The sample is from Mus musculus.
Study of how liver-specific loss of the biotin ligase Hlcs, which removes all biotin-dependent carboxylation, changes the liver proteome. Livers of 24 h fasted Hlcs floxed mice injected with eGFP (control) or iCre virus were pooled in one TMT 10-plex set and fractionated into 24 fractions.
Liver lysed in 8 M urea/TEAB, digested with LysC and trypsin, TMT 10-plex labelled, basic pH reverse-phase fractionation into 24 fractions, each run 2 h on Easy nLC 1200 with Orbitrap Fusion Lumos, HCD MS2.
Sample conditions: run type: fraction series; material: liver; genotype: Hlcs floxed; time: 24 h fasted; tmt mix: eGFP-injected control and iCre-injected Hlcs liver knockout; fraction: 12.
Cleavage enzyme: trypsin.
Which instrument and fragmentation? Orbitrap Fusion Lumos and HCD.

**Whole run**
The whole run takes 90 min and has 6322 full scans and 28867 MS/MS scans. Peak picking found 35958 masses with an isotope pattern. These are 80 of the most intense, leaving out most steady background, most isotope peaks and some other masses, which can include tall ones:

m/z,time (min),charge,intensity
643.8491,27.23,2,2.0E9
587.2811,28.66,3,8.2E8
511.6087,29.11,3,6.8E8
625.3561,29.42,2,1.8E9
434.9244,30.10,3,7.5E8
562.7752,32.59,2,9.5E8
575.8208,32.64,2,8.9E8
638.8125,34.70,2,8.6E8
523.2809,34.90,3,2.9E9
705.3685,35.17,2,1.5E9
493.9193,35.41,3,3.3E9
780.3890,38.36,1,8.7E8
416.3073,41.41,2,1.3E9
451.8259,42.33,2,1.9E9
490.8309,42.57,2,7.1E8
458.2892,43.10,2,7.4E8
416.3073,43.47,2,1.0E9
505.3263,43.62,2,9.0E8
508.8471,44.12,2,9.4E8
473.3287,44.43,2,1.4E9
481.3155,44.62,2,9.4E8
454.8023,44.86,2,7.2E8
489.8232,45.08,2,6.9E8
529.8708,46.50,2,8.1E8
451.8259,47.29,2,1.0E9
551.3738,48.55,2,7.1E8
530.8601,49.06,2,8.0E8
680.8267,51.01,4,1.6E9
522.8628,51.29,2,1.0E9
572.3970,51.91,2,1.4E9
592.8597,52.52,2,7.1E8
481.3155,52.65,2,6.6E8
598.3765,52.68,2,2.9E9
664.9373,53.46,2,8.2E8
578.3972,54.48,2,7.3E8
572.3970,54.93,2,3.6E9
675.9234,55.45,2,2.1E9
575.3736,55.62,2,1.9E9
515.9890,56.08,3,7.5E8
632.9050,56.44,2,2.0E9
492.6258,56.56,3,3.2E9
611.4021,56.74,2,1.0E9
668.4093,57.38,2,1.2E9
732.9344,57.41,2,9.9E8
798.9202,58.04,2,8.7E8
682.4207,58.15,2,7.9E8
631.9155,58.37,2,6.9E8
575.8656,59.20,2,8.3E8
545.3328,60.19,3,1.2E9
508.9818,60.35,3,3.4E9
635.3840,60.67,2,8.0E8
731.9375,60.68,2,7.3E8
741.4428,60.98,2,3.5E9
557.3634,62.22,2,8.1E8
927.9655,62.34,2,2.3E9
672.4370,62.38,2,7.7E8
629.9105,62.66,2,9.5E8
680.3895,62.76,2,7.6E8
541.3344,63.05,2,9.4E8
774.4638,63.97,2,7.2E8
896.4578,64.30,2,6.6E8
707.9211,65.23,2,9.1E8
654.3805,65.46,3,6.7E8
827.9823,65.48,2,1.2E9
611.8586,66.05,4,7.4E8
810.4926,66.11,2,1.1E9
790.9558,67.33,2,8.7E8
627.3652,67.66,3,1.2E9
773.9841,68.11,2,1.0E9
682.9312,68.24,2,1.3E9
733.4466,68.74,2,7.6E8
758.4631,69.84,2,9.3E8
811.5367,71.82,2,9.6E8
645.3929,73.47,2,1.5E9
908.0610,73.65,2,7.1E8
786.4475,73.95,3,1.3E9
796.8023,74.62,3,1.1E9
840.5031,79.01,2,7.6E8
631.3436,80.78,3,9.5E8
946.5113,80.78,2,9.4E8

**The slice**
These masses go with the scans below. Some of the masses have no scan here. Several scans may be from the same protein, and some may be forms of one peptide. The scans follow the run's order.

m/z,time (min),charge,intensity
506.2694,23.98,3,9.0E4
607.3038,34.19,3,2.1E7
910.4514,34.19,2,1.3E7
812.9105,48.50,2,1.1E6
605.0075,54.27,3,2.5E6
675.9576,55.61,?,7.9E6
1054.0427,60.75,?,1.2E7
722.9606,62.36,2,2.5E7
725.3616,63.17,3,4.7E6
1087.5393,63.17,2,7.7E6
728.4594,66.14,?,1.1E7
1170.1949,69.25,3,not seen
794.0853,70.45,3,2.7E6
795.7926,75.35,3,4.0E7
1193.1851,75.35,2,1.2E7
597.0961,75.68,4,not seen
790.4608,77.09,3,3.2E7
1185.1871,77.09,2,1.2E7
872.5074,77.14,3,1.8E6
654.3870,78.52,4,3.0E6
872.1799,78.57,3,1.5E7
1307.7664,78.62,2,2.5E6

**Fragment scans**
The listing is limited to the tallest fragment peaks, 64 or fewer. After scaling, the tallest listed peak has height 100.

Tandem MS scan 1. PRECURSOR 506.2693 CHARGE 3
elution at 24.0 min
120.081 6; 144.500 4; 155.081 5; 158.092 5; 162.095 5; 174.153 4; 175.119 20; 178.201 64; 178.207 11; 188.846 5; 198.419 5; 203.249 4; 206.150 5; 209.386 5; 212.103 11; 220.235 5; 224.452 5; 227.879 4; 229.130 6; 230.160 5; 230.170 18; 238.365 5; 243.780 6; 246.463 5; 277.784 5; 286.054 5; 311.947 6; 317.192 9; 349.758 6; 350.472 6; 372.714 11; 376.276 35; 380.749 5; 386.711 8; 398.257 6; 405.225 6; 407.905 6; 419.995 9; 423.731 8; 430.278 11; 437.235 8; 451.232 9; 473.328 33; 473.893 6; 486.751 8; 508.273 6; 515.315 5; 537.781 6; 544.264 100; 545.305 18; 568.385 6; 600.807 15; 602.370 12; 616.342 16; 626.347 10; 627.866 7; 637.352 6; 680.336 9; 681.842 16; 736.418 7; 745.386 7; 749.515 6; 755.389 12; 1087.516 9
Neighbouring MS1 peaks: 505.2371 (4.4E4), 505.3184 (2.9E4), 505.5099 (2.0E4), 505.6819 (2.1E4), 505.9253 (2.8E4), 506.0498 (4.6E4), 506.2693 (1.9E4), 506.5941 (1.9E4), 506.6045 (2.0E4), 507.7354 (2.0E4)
Peak identities: y1-NH3 = 158.092; y1 = 175.119; y2-NH3 = 229.130; cleaved tag = 230.170; y3 = 317.192; b4^2+ = 386.711; y4 = 430.278; b5^2+ = 451.232; b6^2+ = 486.751; b2 = 515.315; b7^2+ = 544.264; y5 = 545.305; b8^2+ = 600.807; y6 = 616.342; b3-NH3 = 626.347; y7 = 745.386; b4-NH3 = 755.389; b7 = 1087.516
Sequence: (tmt)-REQEEADIAAR - 0.99

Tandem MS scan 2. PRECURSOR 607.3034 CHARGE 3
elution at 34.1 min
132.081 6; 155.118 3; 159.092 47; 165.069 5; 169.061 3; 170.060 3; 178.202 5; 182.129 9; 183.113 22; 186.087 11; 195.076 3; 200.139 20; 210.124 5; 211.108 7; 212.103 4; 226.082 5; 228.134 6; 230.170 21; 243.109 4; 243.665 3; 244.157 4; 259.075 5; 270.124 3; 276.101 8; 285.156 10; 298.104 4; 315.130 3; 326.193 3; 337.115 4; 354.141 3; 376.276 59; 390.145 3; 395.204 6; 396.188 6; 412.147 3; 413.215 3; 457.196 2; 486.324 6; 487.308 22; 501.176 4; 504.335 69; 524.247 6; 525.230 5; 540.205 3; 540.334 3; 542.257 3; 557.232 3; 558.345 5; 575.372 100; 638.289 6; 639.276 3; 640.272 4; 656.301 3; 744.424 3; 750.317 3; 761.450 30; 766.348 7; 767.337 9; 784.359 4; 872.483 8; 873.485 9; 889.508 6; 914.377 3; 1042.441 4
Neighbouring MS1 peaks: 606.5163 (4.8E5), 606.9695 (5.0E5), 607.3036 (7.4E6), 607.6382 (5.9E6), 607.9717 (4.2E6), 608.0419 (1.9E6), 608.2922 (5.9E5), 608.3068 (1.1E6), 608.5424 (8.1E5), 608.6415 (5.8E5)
Peak identities: imm W = 159.092; int(GQ) = 186.087; a2 = 200.139; b2-H2O = 210.124; b2-NH3 = 211.108; b2 = 228.134; cleaved tag = 230.170; int(NQ) = 243.109; y2-NH3^2+ = 244.157; int(QM(ox)) = 276.101; b3 = 285.156; int(GQE) = 315.130; y1 = 376.276; int(NQM(ox)) = 390.145; b4-H2O = 395.204; b4-NH3 = 396.188; b4 = 413.215; y2-H2O = 486.324; y2-NH3 = 487.308; y2 = 504.335; b5-H2O = 524.247; b5-NH3 = 525.230; b5 = 542.257; y3-NH3 = 558.345; y3 = 575.372; b6-H2O = 638.289; b6-NH3 = 639.276; b6 = 656.301; y4-NH3 = 744.424; y4 = 761.450; b7-H2O = 766.348; b7-NH3 = 767.337; b7 = 784.359; y5-NH3 = 872.483; y5-NH3 M+1 = 873.485; y5 = 889.508
Sequence: QVGQENQM(ox)QWAQK(tmt) - 0.99

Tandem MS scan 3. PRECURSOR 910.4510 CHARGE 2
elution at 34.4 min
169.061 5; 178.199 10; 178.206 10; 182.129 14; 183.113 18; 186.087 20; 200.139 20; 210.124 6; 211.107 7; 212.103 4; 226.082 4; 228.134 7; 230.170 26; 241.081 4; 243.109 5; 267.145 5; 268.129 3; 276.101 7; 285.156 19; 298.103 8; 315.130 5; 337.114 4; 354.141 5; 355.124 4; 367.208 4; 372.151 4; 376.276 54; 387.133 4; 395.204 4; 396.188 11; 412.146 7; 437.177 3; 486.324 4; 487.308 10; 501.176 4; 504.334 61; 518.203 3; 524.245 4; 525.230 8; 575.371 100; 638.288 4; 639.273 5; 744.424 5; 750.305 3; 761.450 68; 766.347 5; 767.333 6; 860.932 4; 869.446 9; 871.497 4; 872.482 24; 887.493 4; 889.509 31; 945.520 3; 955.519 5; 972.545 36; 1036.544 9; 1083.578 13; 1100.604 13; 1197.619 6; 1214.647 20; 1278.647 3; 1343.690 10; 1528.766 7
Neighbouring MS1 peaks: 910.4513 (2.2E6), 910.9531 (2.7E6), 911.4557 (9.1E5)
Same neutral mass as scan 2, at another charge and at about the same time. The peaks in common include scan 2's b2, b3, y1, y2, y3, y4 and y5.
Peak identities: int(GQ) = 186.087; a2 = 200.139; b2-H2O = 210.124; b2-NH3 = 211.107; b2 = 228.134; cleaved tag = 230.170; int(NQ) = 243.109; b3-H2O = 267.145; b3-NH3 = 268.129; int(QM(ox)) = 276.101; b3 = 285.156; int(GQE) = 315.130; int(QEN-H2O) = 354.141; int(QEN) = 372.151; y1 = 376.276; b4-H2O = 395.204; b4-NH3 = 396.188; y2-H2O = 486.324; y2-NH3 = 487.308; y2 = 504.334; int(NQM(ox)Q) = 518.203; b5-H2O = 524.245; b5-NH3 = 525.230; y3 = 575.371; b6-H2O = 638.288; b6-NH3 = 639.273; y4-NH3 = 744.424; y4 = 761.450; b7-H2O = 766.347; b7-NH3 = 767.333; y5-NH3 = 872.482; y5 = 889.509; y6-CH4SO = 972.545; y6 = 1036.544; y7-CH4SO = 1100.604; y8-CH4SO = 1214.647; y8 = 1278.647; y9-CH4SO = 1343.690; y11-CH4SO = 1528.766
Sequence: QVGQENQM(ox)QWAQK(tmt) - 0.99

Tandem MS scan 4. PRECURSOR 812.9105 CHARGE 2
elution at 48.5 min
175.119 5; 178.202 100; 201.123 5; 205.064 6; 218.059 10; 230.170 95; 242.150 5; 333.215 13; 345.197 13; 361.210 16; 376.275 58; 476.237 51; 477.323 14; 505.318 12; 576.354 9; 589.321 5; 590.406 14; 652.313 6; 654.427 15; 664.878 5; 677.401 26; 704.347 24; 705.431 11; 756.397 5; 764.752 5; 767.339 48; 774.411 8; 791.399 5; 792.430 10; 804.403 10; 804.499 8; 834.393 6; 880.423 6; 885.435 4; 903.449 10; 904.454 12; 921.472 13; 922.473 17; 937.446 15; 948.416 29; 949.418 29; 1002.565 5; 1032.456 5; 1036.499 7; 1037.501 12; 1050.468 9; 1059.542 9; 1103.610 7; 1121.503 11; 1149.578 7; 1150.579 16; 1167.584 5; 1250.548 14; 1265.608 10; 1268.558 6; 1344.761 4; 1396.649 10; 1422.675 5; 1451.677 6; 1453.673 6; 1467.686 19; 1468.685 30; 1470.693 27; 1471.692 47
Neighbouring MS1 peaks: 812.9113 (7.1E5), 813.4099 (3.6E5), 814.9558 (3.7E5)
Peak identities: cleaved tag = 230.170; a1 = 333.215; b1 = 361.210; y1 = 376.275; b2 = 476.237; y2 = 505.318; y3 = 576.354; b3 = 589.321; y4 = 677.401; b4 = 704.347; y5 = 792.430; p-NH3^2+ = 804.403; y6 = 921.472; b6 = 948.416; b6 M+1 = 949.418; y7 = 1036.499; y8 = 1149.578
Sequence: (tmt)-MDIDEDTAEK(tmt) - 0.99

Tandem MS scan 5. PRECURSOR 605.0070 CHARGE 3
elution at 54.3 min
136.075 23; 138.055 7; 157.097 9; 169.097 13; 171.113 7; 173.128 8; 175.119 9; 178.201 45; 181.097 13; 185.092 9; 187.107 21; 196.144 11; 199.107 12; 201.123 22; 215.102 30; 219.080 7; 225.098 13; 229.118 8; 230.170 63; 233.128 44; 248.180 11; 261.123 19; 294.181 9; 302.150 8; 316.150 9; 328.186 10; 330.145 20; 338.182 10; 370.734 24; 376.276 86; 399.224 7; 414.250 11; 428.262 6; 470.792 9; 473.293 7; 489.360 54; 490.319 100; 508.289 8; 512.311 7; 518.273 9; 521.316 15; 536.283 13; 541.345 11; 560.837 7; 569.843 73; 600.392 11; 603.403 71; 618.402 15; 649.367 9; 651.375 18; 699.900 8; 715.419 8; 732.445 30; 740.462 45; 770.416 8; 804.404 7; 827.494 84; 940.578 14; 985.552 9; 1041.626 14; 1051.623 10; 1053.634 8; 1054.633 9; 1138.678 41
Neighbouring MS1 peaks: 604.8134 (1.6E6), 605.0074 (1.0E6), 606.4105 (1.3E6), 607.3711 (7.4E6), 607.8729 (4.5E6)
Peak identities: imm Y = 136.075; int(SP-CO) = 157.097; int(PT-CO) = 171.113; int(LS-CO) = 173.128; int(PT-H2O) = 181.097; int(SP) = 185.092; a2 = 187.107; int(PT) = 199.107; int(LS) = 201.123; b2 = 215.102; int(SH) = 225.098; int(DL) = 229.118; cleaved tag = 230.170; int(PY-CO) = 233.128; int(PY) = 261.123; int(DLS) = 316.150; b3 = 328.186; int(ISH) = 338.182; y4^2+ = 370.734; y1 = 376.276; int(PTIS) = 399.224; y5^2+ = 414.250; y6^2+ = 470.792; y2-NH3 = 473.293; y2 = 490.319; y7-H2O^2+ = 512.311; y7^2+ = 521.316; int(PTISH) = 536.283; y8-H2O^2+ = 560.837; y8^2+ = 569.843; y3 = 603.403; int(PTISHI) = 649.367; y9^2+ = 651.375; y10^2+ = 699.900; y4 = 740.462; y5 = 827.494; y6 = 940.578; y7 = 1041.626; y8 = 1138.678
Sequence: VDLSPYPTISHINK(tmt) - 0.99

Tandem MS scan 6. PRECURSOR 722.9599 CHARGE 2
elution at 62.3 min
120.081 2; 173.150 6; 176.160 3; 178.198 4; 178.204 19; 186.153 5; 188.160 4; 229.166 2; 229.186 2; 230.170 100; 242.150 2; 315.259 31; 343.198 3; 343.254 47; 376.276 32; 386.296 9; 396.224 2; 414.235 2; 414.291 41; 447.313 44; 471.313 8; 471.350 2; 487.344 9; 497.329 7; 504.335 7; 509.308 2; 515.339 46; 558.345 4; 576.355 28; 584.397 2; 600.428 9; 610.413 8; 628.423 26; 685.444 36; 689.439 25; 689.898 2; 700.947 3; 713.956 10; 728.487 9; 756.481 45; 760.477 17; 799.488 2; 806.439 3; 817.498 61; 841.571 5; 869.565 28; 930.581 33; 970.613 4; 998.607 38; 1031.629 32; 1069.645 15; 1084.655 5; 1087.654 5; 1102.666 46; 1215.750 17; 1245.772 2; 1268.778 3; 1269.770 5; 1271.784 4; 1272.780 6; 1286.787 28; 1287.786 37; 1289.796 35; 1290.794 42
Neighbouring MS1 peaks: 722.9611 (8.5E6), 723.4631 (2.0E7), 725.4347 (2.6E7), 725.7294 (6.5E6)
Peak identities: cleaved tag = 230.170; int(LGA) = 242.150; a1 = 315.259; int(ATLG) = 343.198; b1 = 343.254; y1 = 376.276; a2 = 386.296; b2 = 414.291; y2 = 447.313; a3 = 487.344; b3-H2O = 497.329; b3 = 515.339; y3-H2O = 558.345; y3 = 576.355; a4 = 600.428; b4-H2O = 610.413; b4 = 628.423; b5 = 685.444; y4 = 689.439; p-H2O^2+ = 713.956; a6 = 728.487; b6 = 756.481; y5 = 760.477; y6-H2O = 799.488; y6 = 817.498; a7 = 841.571; b7 = 869.565; y7 = 930.581; a8 = 970.613; b8 = 998.607; y8 = 1031.629; b9 = 1069.645; y9-H2O = 1084.655; y9 = 1102.666
Sequence: (tmt)-LATLGALEAK(tmt) - 0.99

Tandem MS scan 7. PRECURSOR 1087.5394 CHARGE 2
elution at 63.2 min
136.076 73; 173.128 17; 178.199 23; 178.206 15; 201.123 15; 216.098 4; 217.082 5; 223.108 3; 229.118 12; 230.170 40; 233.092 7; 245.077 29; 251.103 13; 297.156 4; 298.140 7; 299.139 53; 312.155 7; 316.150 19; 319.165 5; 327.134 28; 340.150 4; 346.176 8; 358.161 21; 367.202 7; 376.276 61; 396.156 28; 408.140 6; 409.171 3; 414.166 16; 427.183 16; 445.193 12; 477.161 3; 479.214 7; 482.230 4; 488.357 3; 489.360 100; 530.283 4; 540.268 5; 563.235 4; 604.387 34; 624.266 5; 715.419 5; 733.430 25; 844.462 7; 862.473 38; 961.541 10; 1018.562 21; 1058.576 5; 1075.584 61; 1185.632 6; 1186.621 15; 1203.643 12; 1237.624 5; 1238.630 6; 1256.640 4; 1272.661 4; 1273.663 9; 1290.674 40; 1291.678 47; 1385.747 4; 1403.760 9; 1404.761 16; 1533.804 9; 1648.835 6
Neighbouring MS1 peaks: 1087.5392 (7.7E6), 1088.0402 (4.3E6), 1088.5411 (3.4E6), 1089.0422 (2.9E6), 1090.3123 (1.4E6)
Peak identities: imm Y = 136.076; int(SL-CO) = 173.128; int(SL) = 201.123; int(SQ) = 216.098; int(DE-CO) = 217.082; int(YS-CO) = 223.108; int(LD) = 229.118; cleaved tag = 230.170; int(YS-H2O) = 233.092; int(DE) = 245.077; int(YS) = 251.103; int(SLD-H2O) = 298.140; a2 = 299.139; int(SLD) = 316.150; b2 = 327.134; int(LDE-H2O) = 340.150; int(LDE) = 358.161; y1 = 376.276; b3-H2O = 396.156; b3 = 414.166; int(SLDE) = 445.193; int(YSLD) = 479.214; y2 = 489.360; y3 = 604.387; b5-H2O = 624.266; y4-H2O = 715.419; y4 = 733.430; y5-H2O = 844.462; y5 = 862.473; y6 = 961.541; y7 = 1018.562; y8 = 1075.584; y9-H2O = 1185.632; y9-NH3 = 1186.621; y9 = 1203.643; y10-H2O = 1272.661; y10 = 1290.674; y10 M+1 = 1291.678; y11-H2O = 1385.747; y11 = 1403.760; y11 M+1 = 1404.761
Sequence: YYSLDELSQGGVEEDLK(tmt) - 0.99

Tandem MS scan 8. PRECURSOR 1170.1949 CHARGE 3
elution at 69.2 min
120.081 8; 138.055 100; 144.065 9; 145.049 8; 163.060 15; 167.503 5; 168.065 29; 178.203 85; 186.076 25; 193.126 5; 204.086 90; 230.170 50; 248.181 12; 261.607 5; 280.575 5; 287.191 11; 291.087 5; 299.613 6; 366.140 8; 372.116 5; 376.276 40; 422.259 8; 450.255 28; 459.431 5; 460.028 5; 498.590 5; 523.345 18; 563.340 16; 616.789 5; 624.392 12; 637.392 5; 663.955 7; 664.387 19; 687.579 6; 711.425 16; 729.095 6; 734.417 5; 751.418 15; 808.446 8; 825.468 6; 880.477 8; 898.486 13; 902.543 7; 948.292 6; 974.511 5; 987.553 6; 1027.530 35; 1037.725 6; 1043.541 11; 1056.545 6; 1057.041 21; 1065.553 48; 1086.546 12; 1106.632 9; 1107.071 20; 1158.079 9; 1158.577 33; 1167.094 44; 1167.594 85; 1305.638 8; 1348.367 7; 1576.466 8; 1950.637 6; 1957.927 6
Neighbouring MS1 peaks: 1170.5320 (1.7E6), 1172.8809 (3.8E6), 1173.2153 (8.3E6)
Peak identities: imm F = 120.081; ox HexNAc fragment = 138.055; ox HexNAc fragment = 144.065; ox HexNAc-2H2O = 168.065; ox HexNAc-H2O = 186.076; ox HexNAc = 204.086; cleaved tag = 230.170; b1 = 287.191; ox HexHexNAc = 366.140; y1 = 376.276; a2 = 422.259; b2 = 450.255; y2 = 523.345; b3 = 563.340; y3 = 624.392; b4 = 664.387; y4 = 711.425; b5 = 751.418; y5-NH3 = 808.446; y5 = 825.468; b6-H2O = 880.477; b6 = 898.486; b7 = 1027.530; Y0^2+ = 1065.553; y7-NH3 = 1086.546; b8 = 1158.577; Y1^2+ = 1167.094; Y1^2+ M+1 = 1167.594; b9 = 1305.638
Sequence: (tmt)-GYLTSFEMFN(HexNAc2Hex6)STFK(tmt) - 0.90

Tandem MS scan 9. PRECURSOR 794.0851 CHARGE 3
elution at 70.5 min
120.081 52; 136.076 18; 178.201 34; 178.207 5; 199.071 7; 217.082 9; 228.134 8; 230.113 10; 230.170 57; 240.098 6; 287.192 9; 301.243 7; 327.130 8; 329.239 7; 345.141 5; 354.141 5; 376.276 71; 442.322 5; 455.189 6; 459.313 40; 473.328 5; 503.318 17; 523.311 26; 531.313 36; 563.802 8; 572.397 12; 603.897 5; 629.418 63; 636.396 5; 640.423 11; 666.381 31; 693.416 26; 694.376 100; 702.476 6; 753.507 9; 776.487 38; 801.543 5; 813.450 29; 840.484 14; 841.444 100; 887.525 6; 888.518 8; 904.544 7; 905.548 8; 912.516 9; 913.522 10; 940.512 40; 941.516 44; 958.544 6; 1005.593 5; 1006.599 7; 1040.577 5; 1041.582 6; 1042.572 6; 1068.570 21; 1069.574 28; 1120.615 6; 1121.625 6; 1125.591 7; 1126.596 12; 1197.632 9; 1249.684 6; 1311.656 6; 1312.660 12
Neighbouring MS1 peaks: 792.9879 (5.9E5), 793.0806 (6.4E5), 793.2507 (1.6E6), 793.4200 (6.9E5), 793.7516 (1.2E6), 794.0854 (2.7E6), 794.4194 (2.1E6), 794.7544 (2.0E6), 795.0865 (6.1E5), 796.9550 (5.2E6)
Peak identities: imm F = 120.081; imm Y = 136.076; int(DT-H2O) = 199.071; int(DT) = 217.082; int(VQ) = 228.134; int(TQ) = 230.113; cleaved tag = 230.170; b1 = 287.192; int(DTQ-H2O) = 327.130; int(DTQ) = 345.141; y1 = 376.276; y2-CH4SO = 459.313; a3 = 503.318; y2 = 523.311; b3 = 531.313; y3-CH4SO = 572.397; y4-CH4SO = 629.418; y3 = 636.396; a4 = 666.381; y4 = 693.416; b4 = 694.376; y5-CH4SO = 776.487; a5 = 813.450; y5 = 840.484; b5 = 841.444; y6-CH4SO = 904.544; y6-CH4SO M+1 = 905.548; a6 = 912.516; a6 M+1 = 913.522; b6 = 940.512; b6 M+1 = 941.516; y7-CH4SO = 1005.593; a7 = 1040.577; a7 M+1 = 1041.582; b7 = 1068.570; y8-CH4SO = 1120.615; y8-CH4SO M+1 = 1121.625; b8 = 1125.591; b10 = 1311.656
Sequence: (tmt)-GPFYFVQGADTQFGLM(ox)K(tmt) - 0.99

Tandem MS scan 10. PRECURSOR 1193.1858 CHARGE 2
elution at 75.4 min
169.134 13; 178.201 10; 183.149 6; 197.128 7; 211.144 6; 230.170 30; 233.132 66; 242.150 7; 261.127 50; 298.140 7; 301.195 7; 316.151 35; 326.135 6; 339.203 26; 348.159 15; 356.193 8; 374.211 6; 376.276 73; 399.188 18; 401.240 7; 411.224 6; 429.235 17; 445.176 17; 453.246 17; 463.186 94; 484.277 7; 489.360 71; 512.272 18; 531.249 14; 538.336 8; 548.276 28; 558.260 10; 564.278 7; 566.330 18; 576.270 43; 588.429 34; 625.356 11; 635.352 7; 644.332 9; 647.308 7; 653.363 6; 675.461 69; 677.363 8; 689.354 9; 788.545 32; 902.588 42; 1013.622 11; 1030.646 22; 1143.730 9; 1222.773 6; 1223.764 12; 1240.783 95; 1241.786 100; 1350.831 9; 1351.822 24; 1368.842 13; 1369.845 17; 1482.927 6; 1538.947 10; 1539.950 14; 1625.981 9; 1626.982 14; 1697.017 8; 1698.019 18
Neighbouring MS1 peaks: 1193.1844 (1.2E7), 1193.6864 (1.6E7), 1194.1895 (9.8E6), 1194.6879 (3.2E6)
Peak identities: int(PL-CO) = 183.149; b2-CH4SO = 197.128; int(PL) = 211.144; cleaved tag = 230.170; a2 = 233.132; int(IQ) = 242.150; b2 = 261.127; int(ISD-H2O) = 298.140; int(ISD) = 316.151; int(IQP) = 339.203; b3 = 348.159; int(LQN) = 356.193; y1 = 376.276; b4-CH4SO = 399.188; int(ISDL) = 429.235; b4-H2O = 445.176; int(PLQN) = 453.246; b4 = 463.186; y2 = 489.360; b5-CH4SO = 512.272; a5 = 548.276; b5-H2O = 558.260; int(PLQNL) = 566.330; b5 = 576.270; y3 = 588.429; b6-CH4SO = 625.356; int(PLQNLS) = 653.363; y4 = 675.461; b6 = 689.354; y5 = 788.545; y6 = 902.588; y7-NH3 = 1013.622; y7 = 1030.646; y8 = 1143.730; y9-H2O = 1222.773; y9-NH3 = 1223.764; y9 = 1240.783; y9 M+1 = 1241.786; y10-H2O = 1350.831; y10-NH3 = 1351.822; y10 = 1368.842; y10 M+1 = 1369.845; y12 = 1538.947; y12 M+1 = 1539.950; y13 = 1625.981; y13 M+1 = 1626.982; y14 = 1697.017
Sequence: M(ox)ISDLIASGIQPLQNLSVLK(tmt) - 0.99

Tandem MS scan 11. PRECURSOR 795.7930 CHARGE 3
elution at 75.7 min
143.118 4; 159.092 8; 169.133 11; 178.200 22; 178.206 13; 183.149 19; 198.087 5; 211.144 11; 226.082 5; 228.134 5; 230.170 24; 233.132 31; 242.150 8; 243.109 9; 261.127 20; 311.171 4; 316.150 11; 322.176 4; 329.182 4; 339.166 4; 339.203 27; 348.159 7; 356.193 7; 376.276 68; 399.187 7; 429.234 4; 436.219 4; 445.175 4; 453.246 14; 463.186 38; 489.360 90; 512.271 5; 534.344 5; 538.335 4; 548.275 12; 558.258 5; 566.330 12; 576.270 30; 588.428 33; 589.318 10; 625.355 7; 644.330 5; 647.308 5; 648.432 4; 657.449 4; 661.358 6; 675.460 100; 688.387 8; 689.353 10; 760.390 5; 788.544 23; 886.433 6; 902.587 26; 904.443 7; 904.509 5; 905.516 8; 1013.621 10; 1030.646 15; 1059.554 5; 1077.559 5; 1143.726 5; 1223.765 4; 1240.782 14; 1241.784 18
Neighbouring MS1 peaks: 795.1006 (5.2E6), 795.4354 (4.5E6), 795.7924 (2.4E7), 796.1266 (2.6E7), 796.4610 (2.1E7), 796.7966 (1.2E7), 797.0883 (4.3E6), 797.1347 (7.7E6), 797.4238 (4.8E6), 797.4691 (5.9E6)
Same neutral mass as scan 10, in a different charge state and at about the same time. Recurring here: scan 10's y2, y3, y4, y5, y6, y7, y8 and y9.
Peak identities: int(PL-CO) = 183.149; int(PL) = 211.144; int(NL) = 228.134; cleaved tag = 230.170; a2 = 233.132; int(IQ) = 242.150; int(QN) = 243.109; b2 = 261.127; int(ISD) = 316.150; int(IASG) = 329.182; int(IQP) = 339.203; b3 = 348.159; int(LQN) = 356.193; y1 = 376.276; b4-CH4SO = 399.187; int(ISDL) = 429.234; b4-H2O = 445.175; int(PLQN) = 453.246; b4 = 463.186; y2 = 489.360; b5-CH4SO = 512.271; a5 = 548.275; b5-H2O = 558.258; int(PLQNL) = 566.330; b5 = 576.270; y3 = 588.428; b6-CH4SO = 625.355; y4-H2O = 657.449; a6 = 661.358; y4 = 675.460; b6 = 689.353; b7 = 760.390; y5 = 788.544; b9-H2O = 886.433; y6 = 902.587; b9 = 904.443; y7-NH3 = 1013.621; y7 = 1030.646; y8 = 1143.726; y9-NH3 = 1223.765; y9 = 1240.782; y9 M+1 = 1241.784
Sequence: M(ox)ISDLIASGIQPLQNLSVLK(tmt) - 0.99

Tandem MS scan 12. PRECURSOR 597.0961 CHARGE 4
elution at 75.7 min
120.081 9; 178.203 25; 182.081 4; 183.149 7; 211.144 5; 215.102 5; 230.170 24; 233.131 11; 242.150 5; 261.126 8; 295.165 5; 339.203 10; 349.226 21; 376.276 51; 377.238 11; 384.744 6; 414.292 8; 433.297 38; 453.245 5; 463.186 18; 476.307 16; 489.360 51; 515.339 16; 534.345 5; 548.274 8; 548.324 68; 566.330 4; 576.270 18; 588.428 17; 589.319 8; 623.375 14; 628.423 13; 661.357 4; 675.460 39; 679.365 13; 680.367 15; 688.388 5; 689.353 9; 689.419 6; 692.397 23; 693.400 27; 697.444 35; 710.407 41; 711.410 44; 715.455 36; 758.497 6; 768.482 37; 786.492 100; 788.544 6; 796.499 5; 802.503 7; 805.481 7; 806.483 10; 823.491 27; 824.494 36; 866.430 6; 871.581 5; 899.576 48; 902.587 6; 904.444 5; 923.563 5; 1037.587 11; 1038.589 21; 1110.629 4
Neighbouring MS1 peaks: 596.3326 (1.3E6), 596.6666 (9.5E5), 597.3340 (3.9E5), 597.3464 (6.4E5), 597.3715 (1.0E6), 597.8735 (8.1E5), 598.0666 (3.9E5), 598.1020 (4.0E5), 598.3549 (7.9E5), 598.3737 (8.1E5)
The same neutral mass as scan 10, in a different charge state and at about the same time. Shared peaks include scan 10's b5, b6, y1, y2, y3, y4, y5 and y6.
Peak identities: cleaved tag = 230.170; a2 = 233.131; b2 = 261.126; int(IQP) = 339.203; y1 = 376.276; int(PLQN) = 453.245; b4 = 463.186; y2 = 489.360; a5 = 548.274; int(PLQNL) = 566.330; b5 = 576.270; y3 = 588.428; a6 = 661.357; y4 = 675.460; b6 = 689.353; y5 = 788.544; y6 = 902.587; b9 = 904.444
Sequence: M(ox)ISDLIASGIQPLQNLSVLK(tmt) - 0.99

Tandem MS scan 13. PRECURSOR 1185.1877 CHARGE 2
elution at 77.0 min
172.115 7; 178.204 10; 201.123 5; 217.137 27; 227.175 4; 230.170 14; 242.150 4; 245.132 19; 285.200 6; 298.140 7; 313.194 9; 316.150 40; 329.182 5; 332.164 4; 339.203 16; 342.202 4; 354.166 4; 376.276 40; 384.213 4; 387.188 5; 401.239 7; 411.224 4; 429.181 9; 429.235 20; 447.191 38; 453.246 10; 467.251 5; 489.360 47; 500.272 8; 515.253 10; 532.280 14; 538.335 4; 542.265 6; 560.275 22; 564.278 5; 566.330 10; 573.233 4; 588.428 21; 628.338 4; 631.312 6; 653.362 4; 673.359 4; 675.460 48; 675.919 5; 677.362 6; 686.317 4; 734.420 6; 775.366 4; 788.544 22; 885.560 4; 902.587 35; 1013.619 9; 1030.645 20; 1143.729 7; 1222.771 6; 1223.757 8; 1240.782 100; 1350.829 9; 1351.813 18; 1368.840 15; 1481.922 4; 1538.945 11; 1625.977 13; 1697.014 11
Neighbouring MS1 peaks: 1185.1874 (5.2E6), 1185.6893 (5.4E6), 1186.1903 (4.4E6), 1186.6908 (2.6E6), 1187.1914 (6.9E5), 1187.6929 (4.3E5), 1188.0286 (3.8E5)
Relative to scan 12, this peptide measures about 15.99 Da lighter. The peaks in common include that scan's y1, y2, y3, y4, y5 and y6. Shifted by that mass: that scan's b2 to 245.132, b4 to 447.191, b5 to 560.275, b6 to 673.359.
Peak identities: int(IS) = 201.123; a2 = 217.137; int(LI) = 227.175; cleaved tag = 230.170; int(IQ) = 242.150; b2 = 245.132; int(ISD-H2O) = 298.140; int(ISD) = 316.150; int(IASG) = 329.182; b3 = 332.164; int(IQP) = 339.203; int(DLI) = 342.202; y1 = 376.276; b4-H2O = 429.181; int(ISDL) = 429.235; b4 = 447.191; int(PLQN) = 453.246; y2 = 489.360; a5 = 532.280; b5-H2O = 542.265; b5 = 560.275; int(PLQNL) = 566.330; y3 = 588.428; int(PLQNLS) = 653.362; b6 = 673.359; y4 = 675.460; y10-H2O^2+ = 675.919; y5 = 788.544; y6-NH3 = 885.560; y6 = 902.587; y7-NH3 = 1013.619; y7 = 1030.645; y8 = 1143.729; y9-H2O = 1222.771; y9-NH3 = 1223.757; y9 = 1240.782; y10-H2O = 1350.829; y10-NH3 = 1351.813; y10 = 1368.840; y11 = 1481.922; y12 = 1538.945; y13 = 1625.977; y14 = 1697.014
Sequence: MISDLIASGIQPLQNLSVLK(tmt) - 0.99

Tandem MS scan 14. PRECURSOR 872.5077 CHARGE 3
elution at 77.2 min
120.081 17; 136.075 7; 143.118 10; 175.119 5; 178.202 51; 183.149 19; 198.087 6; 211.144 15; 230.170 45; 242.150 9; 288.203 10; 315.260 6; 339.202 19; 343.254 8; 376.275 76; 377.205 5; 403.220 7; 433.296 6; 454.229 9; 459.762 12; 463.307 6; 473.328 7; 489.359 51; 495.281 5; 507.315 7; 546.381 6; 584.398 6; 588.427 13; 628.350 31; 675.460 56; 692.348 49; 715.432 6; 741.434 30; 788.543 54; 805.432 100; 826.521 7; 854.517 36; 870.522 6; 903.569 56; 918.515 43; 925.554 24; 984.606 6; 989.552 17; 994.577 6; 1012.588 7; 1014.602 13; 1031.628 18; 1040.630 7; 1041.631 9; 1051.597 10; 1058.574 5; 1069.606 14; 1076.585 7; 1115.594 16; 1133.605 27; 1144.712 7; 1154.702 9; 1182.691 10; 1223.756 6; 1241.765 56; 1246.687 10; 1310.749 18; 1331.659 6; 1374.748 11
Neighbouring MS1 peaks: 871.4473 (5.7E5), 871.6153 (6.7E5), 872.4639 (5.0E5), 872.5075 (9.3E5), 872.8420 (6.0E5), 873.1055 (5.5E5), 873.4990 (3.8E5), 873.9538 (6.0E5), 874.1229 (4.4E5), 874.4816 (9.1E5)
Against scan 11, this peptide measures about 230.14 Da heavier. The peaks in common include that scan's y1, y2, y3, y4 and y5.
Peak identities: int(PL-CO) = 183.149; int(PL) = 211.144; cleaved tag = 230.170; int(IQ) = 242.150; int(IQP) = 339.202; y1 = 376.275; b1 = 377.205; int(PLQN(deam)) = 454.229; y2 = 489.359; y7-H2O^2+ = 507.315; y3 = 588.427; b4-CH4SO = 628.350; y4 = 675.460; b4 = 692.348; b5-CH4SO = 741.434; y5 = 788.543; b5 = 805.432; b6-CH4SO = 854.517; y6 = 903.569; b6 = 918.515; b7-CH4SO = 925.554; b7 = 989.552; b8-CH4SO = 1012.588; y7-NH3 = 1014.602; y7 = 1031.628; b8-H2O = 1058.574; b9-CH4SO = 1069.606; b8 = 1076.585; b9-H2O = 1115.594; b9 = 1133.605; y8 = 1144.712; b10-CH4SO = 1182.691; y9-H2O = 1223.756; y9 = 1241.765; b10 = 1246.687; b11-CH4SO = 1310.749; b11 = 1374.748
Sequence: (tmt)-M(ox)ISDLIASGIQPLQN(deam)LSVLK(tmt) - 0.99

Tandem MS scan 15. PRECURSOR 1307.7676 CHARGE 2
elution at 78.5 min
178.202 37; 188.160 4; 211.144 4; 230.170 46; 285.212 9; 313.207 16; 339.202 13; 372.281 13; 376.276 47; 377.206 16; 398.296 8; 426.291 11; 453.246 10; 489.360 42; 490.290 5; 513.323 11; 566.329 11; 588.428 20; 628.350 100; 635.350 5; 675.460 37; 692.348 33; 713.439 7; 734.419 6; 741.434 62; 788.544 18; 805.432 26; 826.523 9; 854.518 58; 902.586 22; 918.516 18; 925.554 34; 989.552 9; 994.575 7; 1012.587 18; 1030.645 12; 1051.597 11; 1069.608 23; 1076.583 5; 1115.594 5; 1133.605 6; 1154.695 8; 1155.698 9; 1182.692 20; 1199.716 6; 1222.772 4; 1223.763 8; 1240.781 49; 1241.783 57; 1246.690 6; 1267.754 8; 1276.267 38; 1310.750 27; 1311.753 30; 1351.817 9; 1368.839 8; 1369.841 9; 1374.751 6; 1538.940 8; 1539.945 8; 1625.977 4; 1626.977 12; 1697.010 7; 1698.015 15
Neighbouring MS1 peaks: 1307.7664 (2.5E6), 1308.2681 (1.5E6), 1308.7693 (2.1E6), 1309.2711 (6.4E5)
Compared with scan 11, the neutral mass is about 229.16 Da heavier. Recurring here: scan 11's y1, y2, y3, y4, y5, y6, y7 and y9. Shifted by that mass: that scan's b2 to 490.290, b4 to 692.348, b5 to 805.432, b6 to 918.516, b7 to 989.552.
Peak identities: cleaved tag = 230.170; int(IQP) = 339.202; y1 = 376.276; b1 = 377.206; b2-CH4SO = 426.291; int(PLQN) = 453.246; y2 = 489.360; b2 = 490.290; b3-CH4SO = 513.323; int(PLQNL) = 566.329; y3 = 588.428; b4-CH4SO = 628.350; y4 = 675.460; b4 = 692.348; b5-CH4SO = 741.434; y5 = 788.544; b5 = 805.432; b6-CH4SO = 854.518; y6 = 902.586; b6 = 918.516; b7-CH4SO = 925.554; b7 = 989.552; b8-CH4SO = 1012.587; y7 = 1030.645; b9-CH4SO = 1069.608; b8 = 1076.583; b9-H2O = 1115.594; b9 = 1133.605; b10-CH4SO = 1182.692; y9-H2O = 1222.772; y9-NH3 = 1223.763; y9 = 1240.781; y9 M+1 = 1241.783; b10 = 1246.690; b11-CH4SO = 1310.750; b11-CH4SO M+1 = 1311.753; y10-NH3 = 1351.817; y10 = 1368.839; y10 M+1 = 1369.841; b11 = 1374.751; y12 = 1538.940; y12 M+1 = 1539.945; y13 = 1625.977; y14 = 1697.010
Sequence: (tmt)-M(ox)ISDLIASGIQPLQNLSVLK(tmt) - 0.99

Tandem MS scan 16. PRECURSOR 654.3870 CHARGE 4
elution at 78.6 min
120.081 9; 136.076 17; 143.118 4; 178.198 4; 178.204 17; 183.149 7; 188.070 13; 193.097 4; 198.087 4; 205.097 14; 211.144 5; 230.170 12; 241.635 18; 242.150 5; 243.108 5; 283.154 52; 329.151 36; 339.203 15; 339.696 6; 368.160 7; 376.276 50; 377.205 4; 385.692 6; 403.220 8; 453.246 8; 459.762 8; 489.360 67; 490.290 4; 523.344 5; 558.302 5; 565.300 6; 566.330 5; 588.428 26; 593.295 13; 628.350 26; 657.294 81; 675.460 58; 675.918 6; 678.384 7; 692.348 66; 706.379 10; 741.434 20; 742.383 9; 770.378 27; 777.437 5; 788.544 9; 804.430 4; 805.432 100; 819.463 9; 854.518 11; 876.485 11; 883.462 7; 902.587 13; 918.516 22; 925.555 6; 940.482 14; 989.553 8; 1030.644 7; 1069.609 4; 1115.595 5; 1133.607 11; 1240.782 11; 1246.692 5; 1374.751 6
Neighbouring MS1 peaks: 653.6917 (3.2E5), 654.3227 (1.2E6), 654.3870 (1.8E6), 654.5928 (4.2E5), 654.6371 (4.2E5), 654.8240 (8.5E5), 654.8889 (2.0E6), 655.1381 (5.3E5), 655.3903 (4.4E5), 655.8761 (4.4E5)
The same neutral mass as scan 15, in a different charge state and at about the same time. Shared peaks include that scan's y1, y2, y3, y4, y5, y6, y7 and y9.
Peak identities: int(PL-CO) = 183.149; int(PL) = 211.144; cleaved tag = 230.170; int(IQ) = 242.150; int(QN) = 243.108; int(IQP) = 339.203; y1 = 376.276; b1 = 377.205; int(PLQN) = 453.246; y2 = 489.360; b2 = 490.290; int(PLQNL) = 566.330; y3 = 588.428; b4-CH4SO = 628.350; y4 = 675.460; y10-H2O^2+ = 675.918; b4 = 692.348; b5-CH4SO = 741.434; a5 = 777.437; y5 = 788.544; b5 = 805.432; b6-CH4SO = 854.518; y6 = 902.587; b6 = 918.516; b7-CH4SO = 925.555; b7 = 989.553; y7 = 1030.644; b9-CH4SO = 1069.609; b9-H2O = 1115.595; b9 = 1133.607; y9 = 1240.782; b10 = 1246.692; b11 = 1374.751
Sequence: (tmt)-M(ox)ISDLIASGIQPLQNLSVLK(tmt) - 0.99

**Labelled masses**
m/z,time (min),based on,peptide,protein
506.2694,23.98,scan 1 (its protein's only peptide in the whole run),(tmt)-REQEEADIAAR,Sorbs1 (rests on one peptide)
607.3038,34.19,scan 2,QVGQENQM(ox)QWAQK(tmt),Gstz1
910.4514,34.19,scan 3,QVGQENQM(ox)QWAQK(tmt),Gstz1
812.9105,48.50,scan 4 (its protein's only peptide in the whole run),(tmt)-MDIDEDTAEK(tmt),Hsd17b7 (rests on one peptide)
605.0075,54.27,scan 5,VDLSPYPTISHINK(tmt),Gstz1
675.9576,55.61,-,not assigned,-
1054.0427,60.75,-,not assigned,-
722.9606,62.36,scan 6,(tmt)-LATLGALEAK(tmt),Entpd5
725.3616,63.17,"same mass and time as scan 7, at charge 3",YYSLDELSQGGVEEDLK(tmt),Cpped1
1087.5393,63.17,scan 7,YYSLDELSQGGVEEDLK(tmt),Cpped1
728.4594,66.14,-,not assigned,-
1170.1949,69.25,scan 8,(tmt)-GYLTSFEMFN(HexNAc2Hex6)STFK(tmt),Entpd5
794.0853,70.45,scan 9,(tmt)-GPFYFVQGADTQFGLM(ox)K(tmt),Cpped1
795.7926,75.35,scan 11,M(ox)ISDLIASGIQPLQNLSVLK(tmt),Gstz1
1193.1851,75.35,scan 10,M(ox)ISDLIASGIQPLQNLSVLK(tmt),Gstz1
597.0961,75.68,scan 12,M(ox)ISDLIASGIQPLQNLSVLK(tmt),Gstz1
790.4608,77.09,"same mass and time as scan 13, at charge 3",MISDLIASGIQPLQNLSVLK(tmt),Gstz1
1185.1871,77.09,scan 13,MISDLIASGIQPLQNLSVLK(tmt),Gstz1
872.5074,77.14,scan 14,(tmt)-M(ox)ISDLIASGIQPLQN(deam)LSVLK(tmt),Gstz1
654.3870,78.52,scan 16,(tmt)-M(ox)ISDLIASGIQPLQNLSVLK(tmt),Gstz1
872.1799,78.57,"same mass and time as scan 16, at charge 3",(tmt)-M(ox)ISDLIASGIQPLQNLSVLK(tmt),Gstz1
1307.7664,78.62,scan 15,(tmt)-M(ox)ISDLIASGIQPLQNLSVLK(tmt),Gstz1

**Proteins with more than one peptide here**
- Scans 2, 3, 5, 10, 11, 12, 13, 14, 15 and 16: 3 peptides of Maleylacetoacetate isomerase (Gstz1, Q9WVL0). These scans cover residues 101-133 and 178-191 of its 216 residues.
- Scans 6 and 8: 2 peptides of Ectonucleoside triphosphate diphosphohydrolase 5 (Entpd5, Q9WUZ9). These scans cover residues 222-235 and 251-260 of its 427 residues.
- Scans 7 and 9: 2 peptides of Serine/threonine-protein phosphatase CPPED1 (Cpped1, Q8BFS6). These scans cover residues 31-47 and 291-307 of its 312 residues.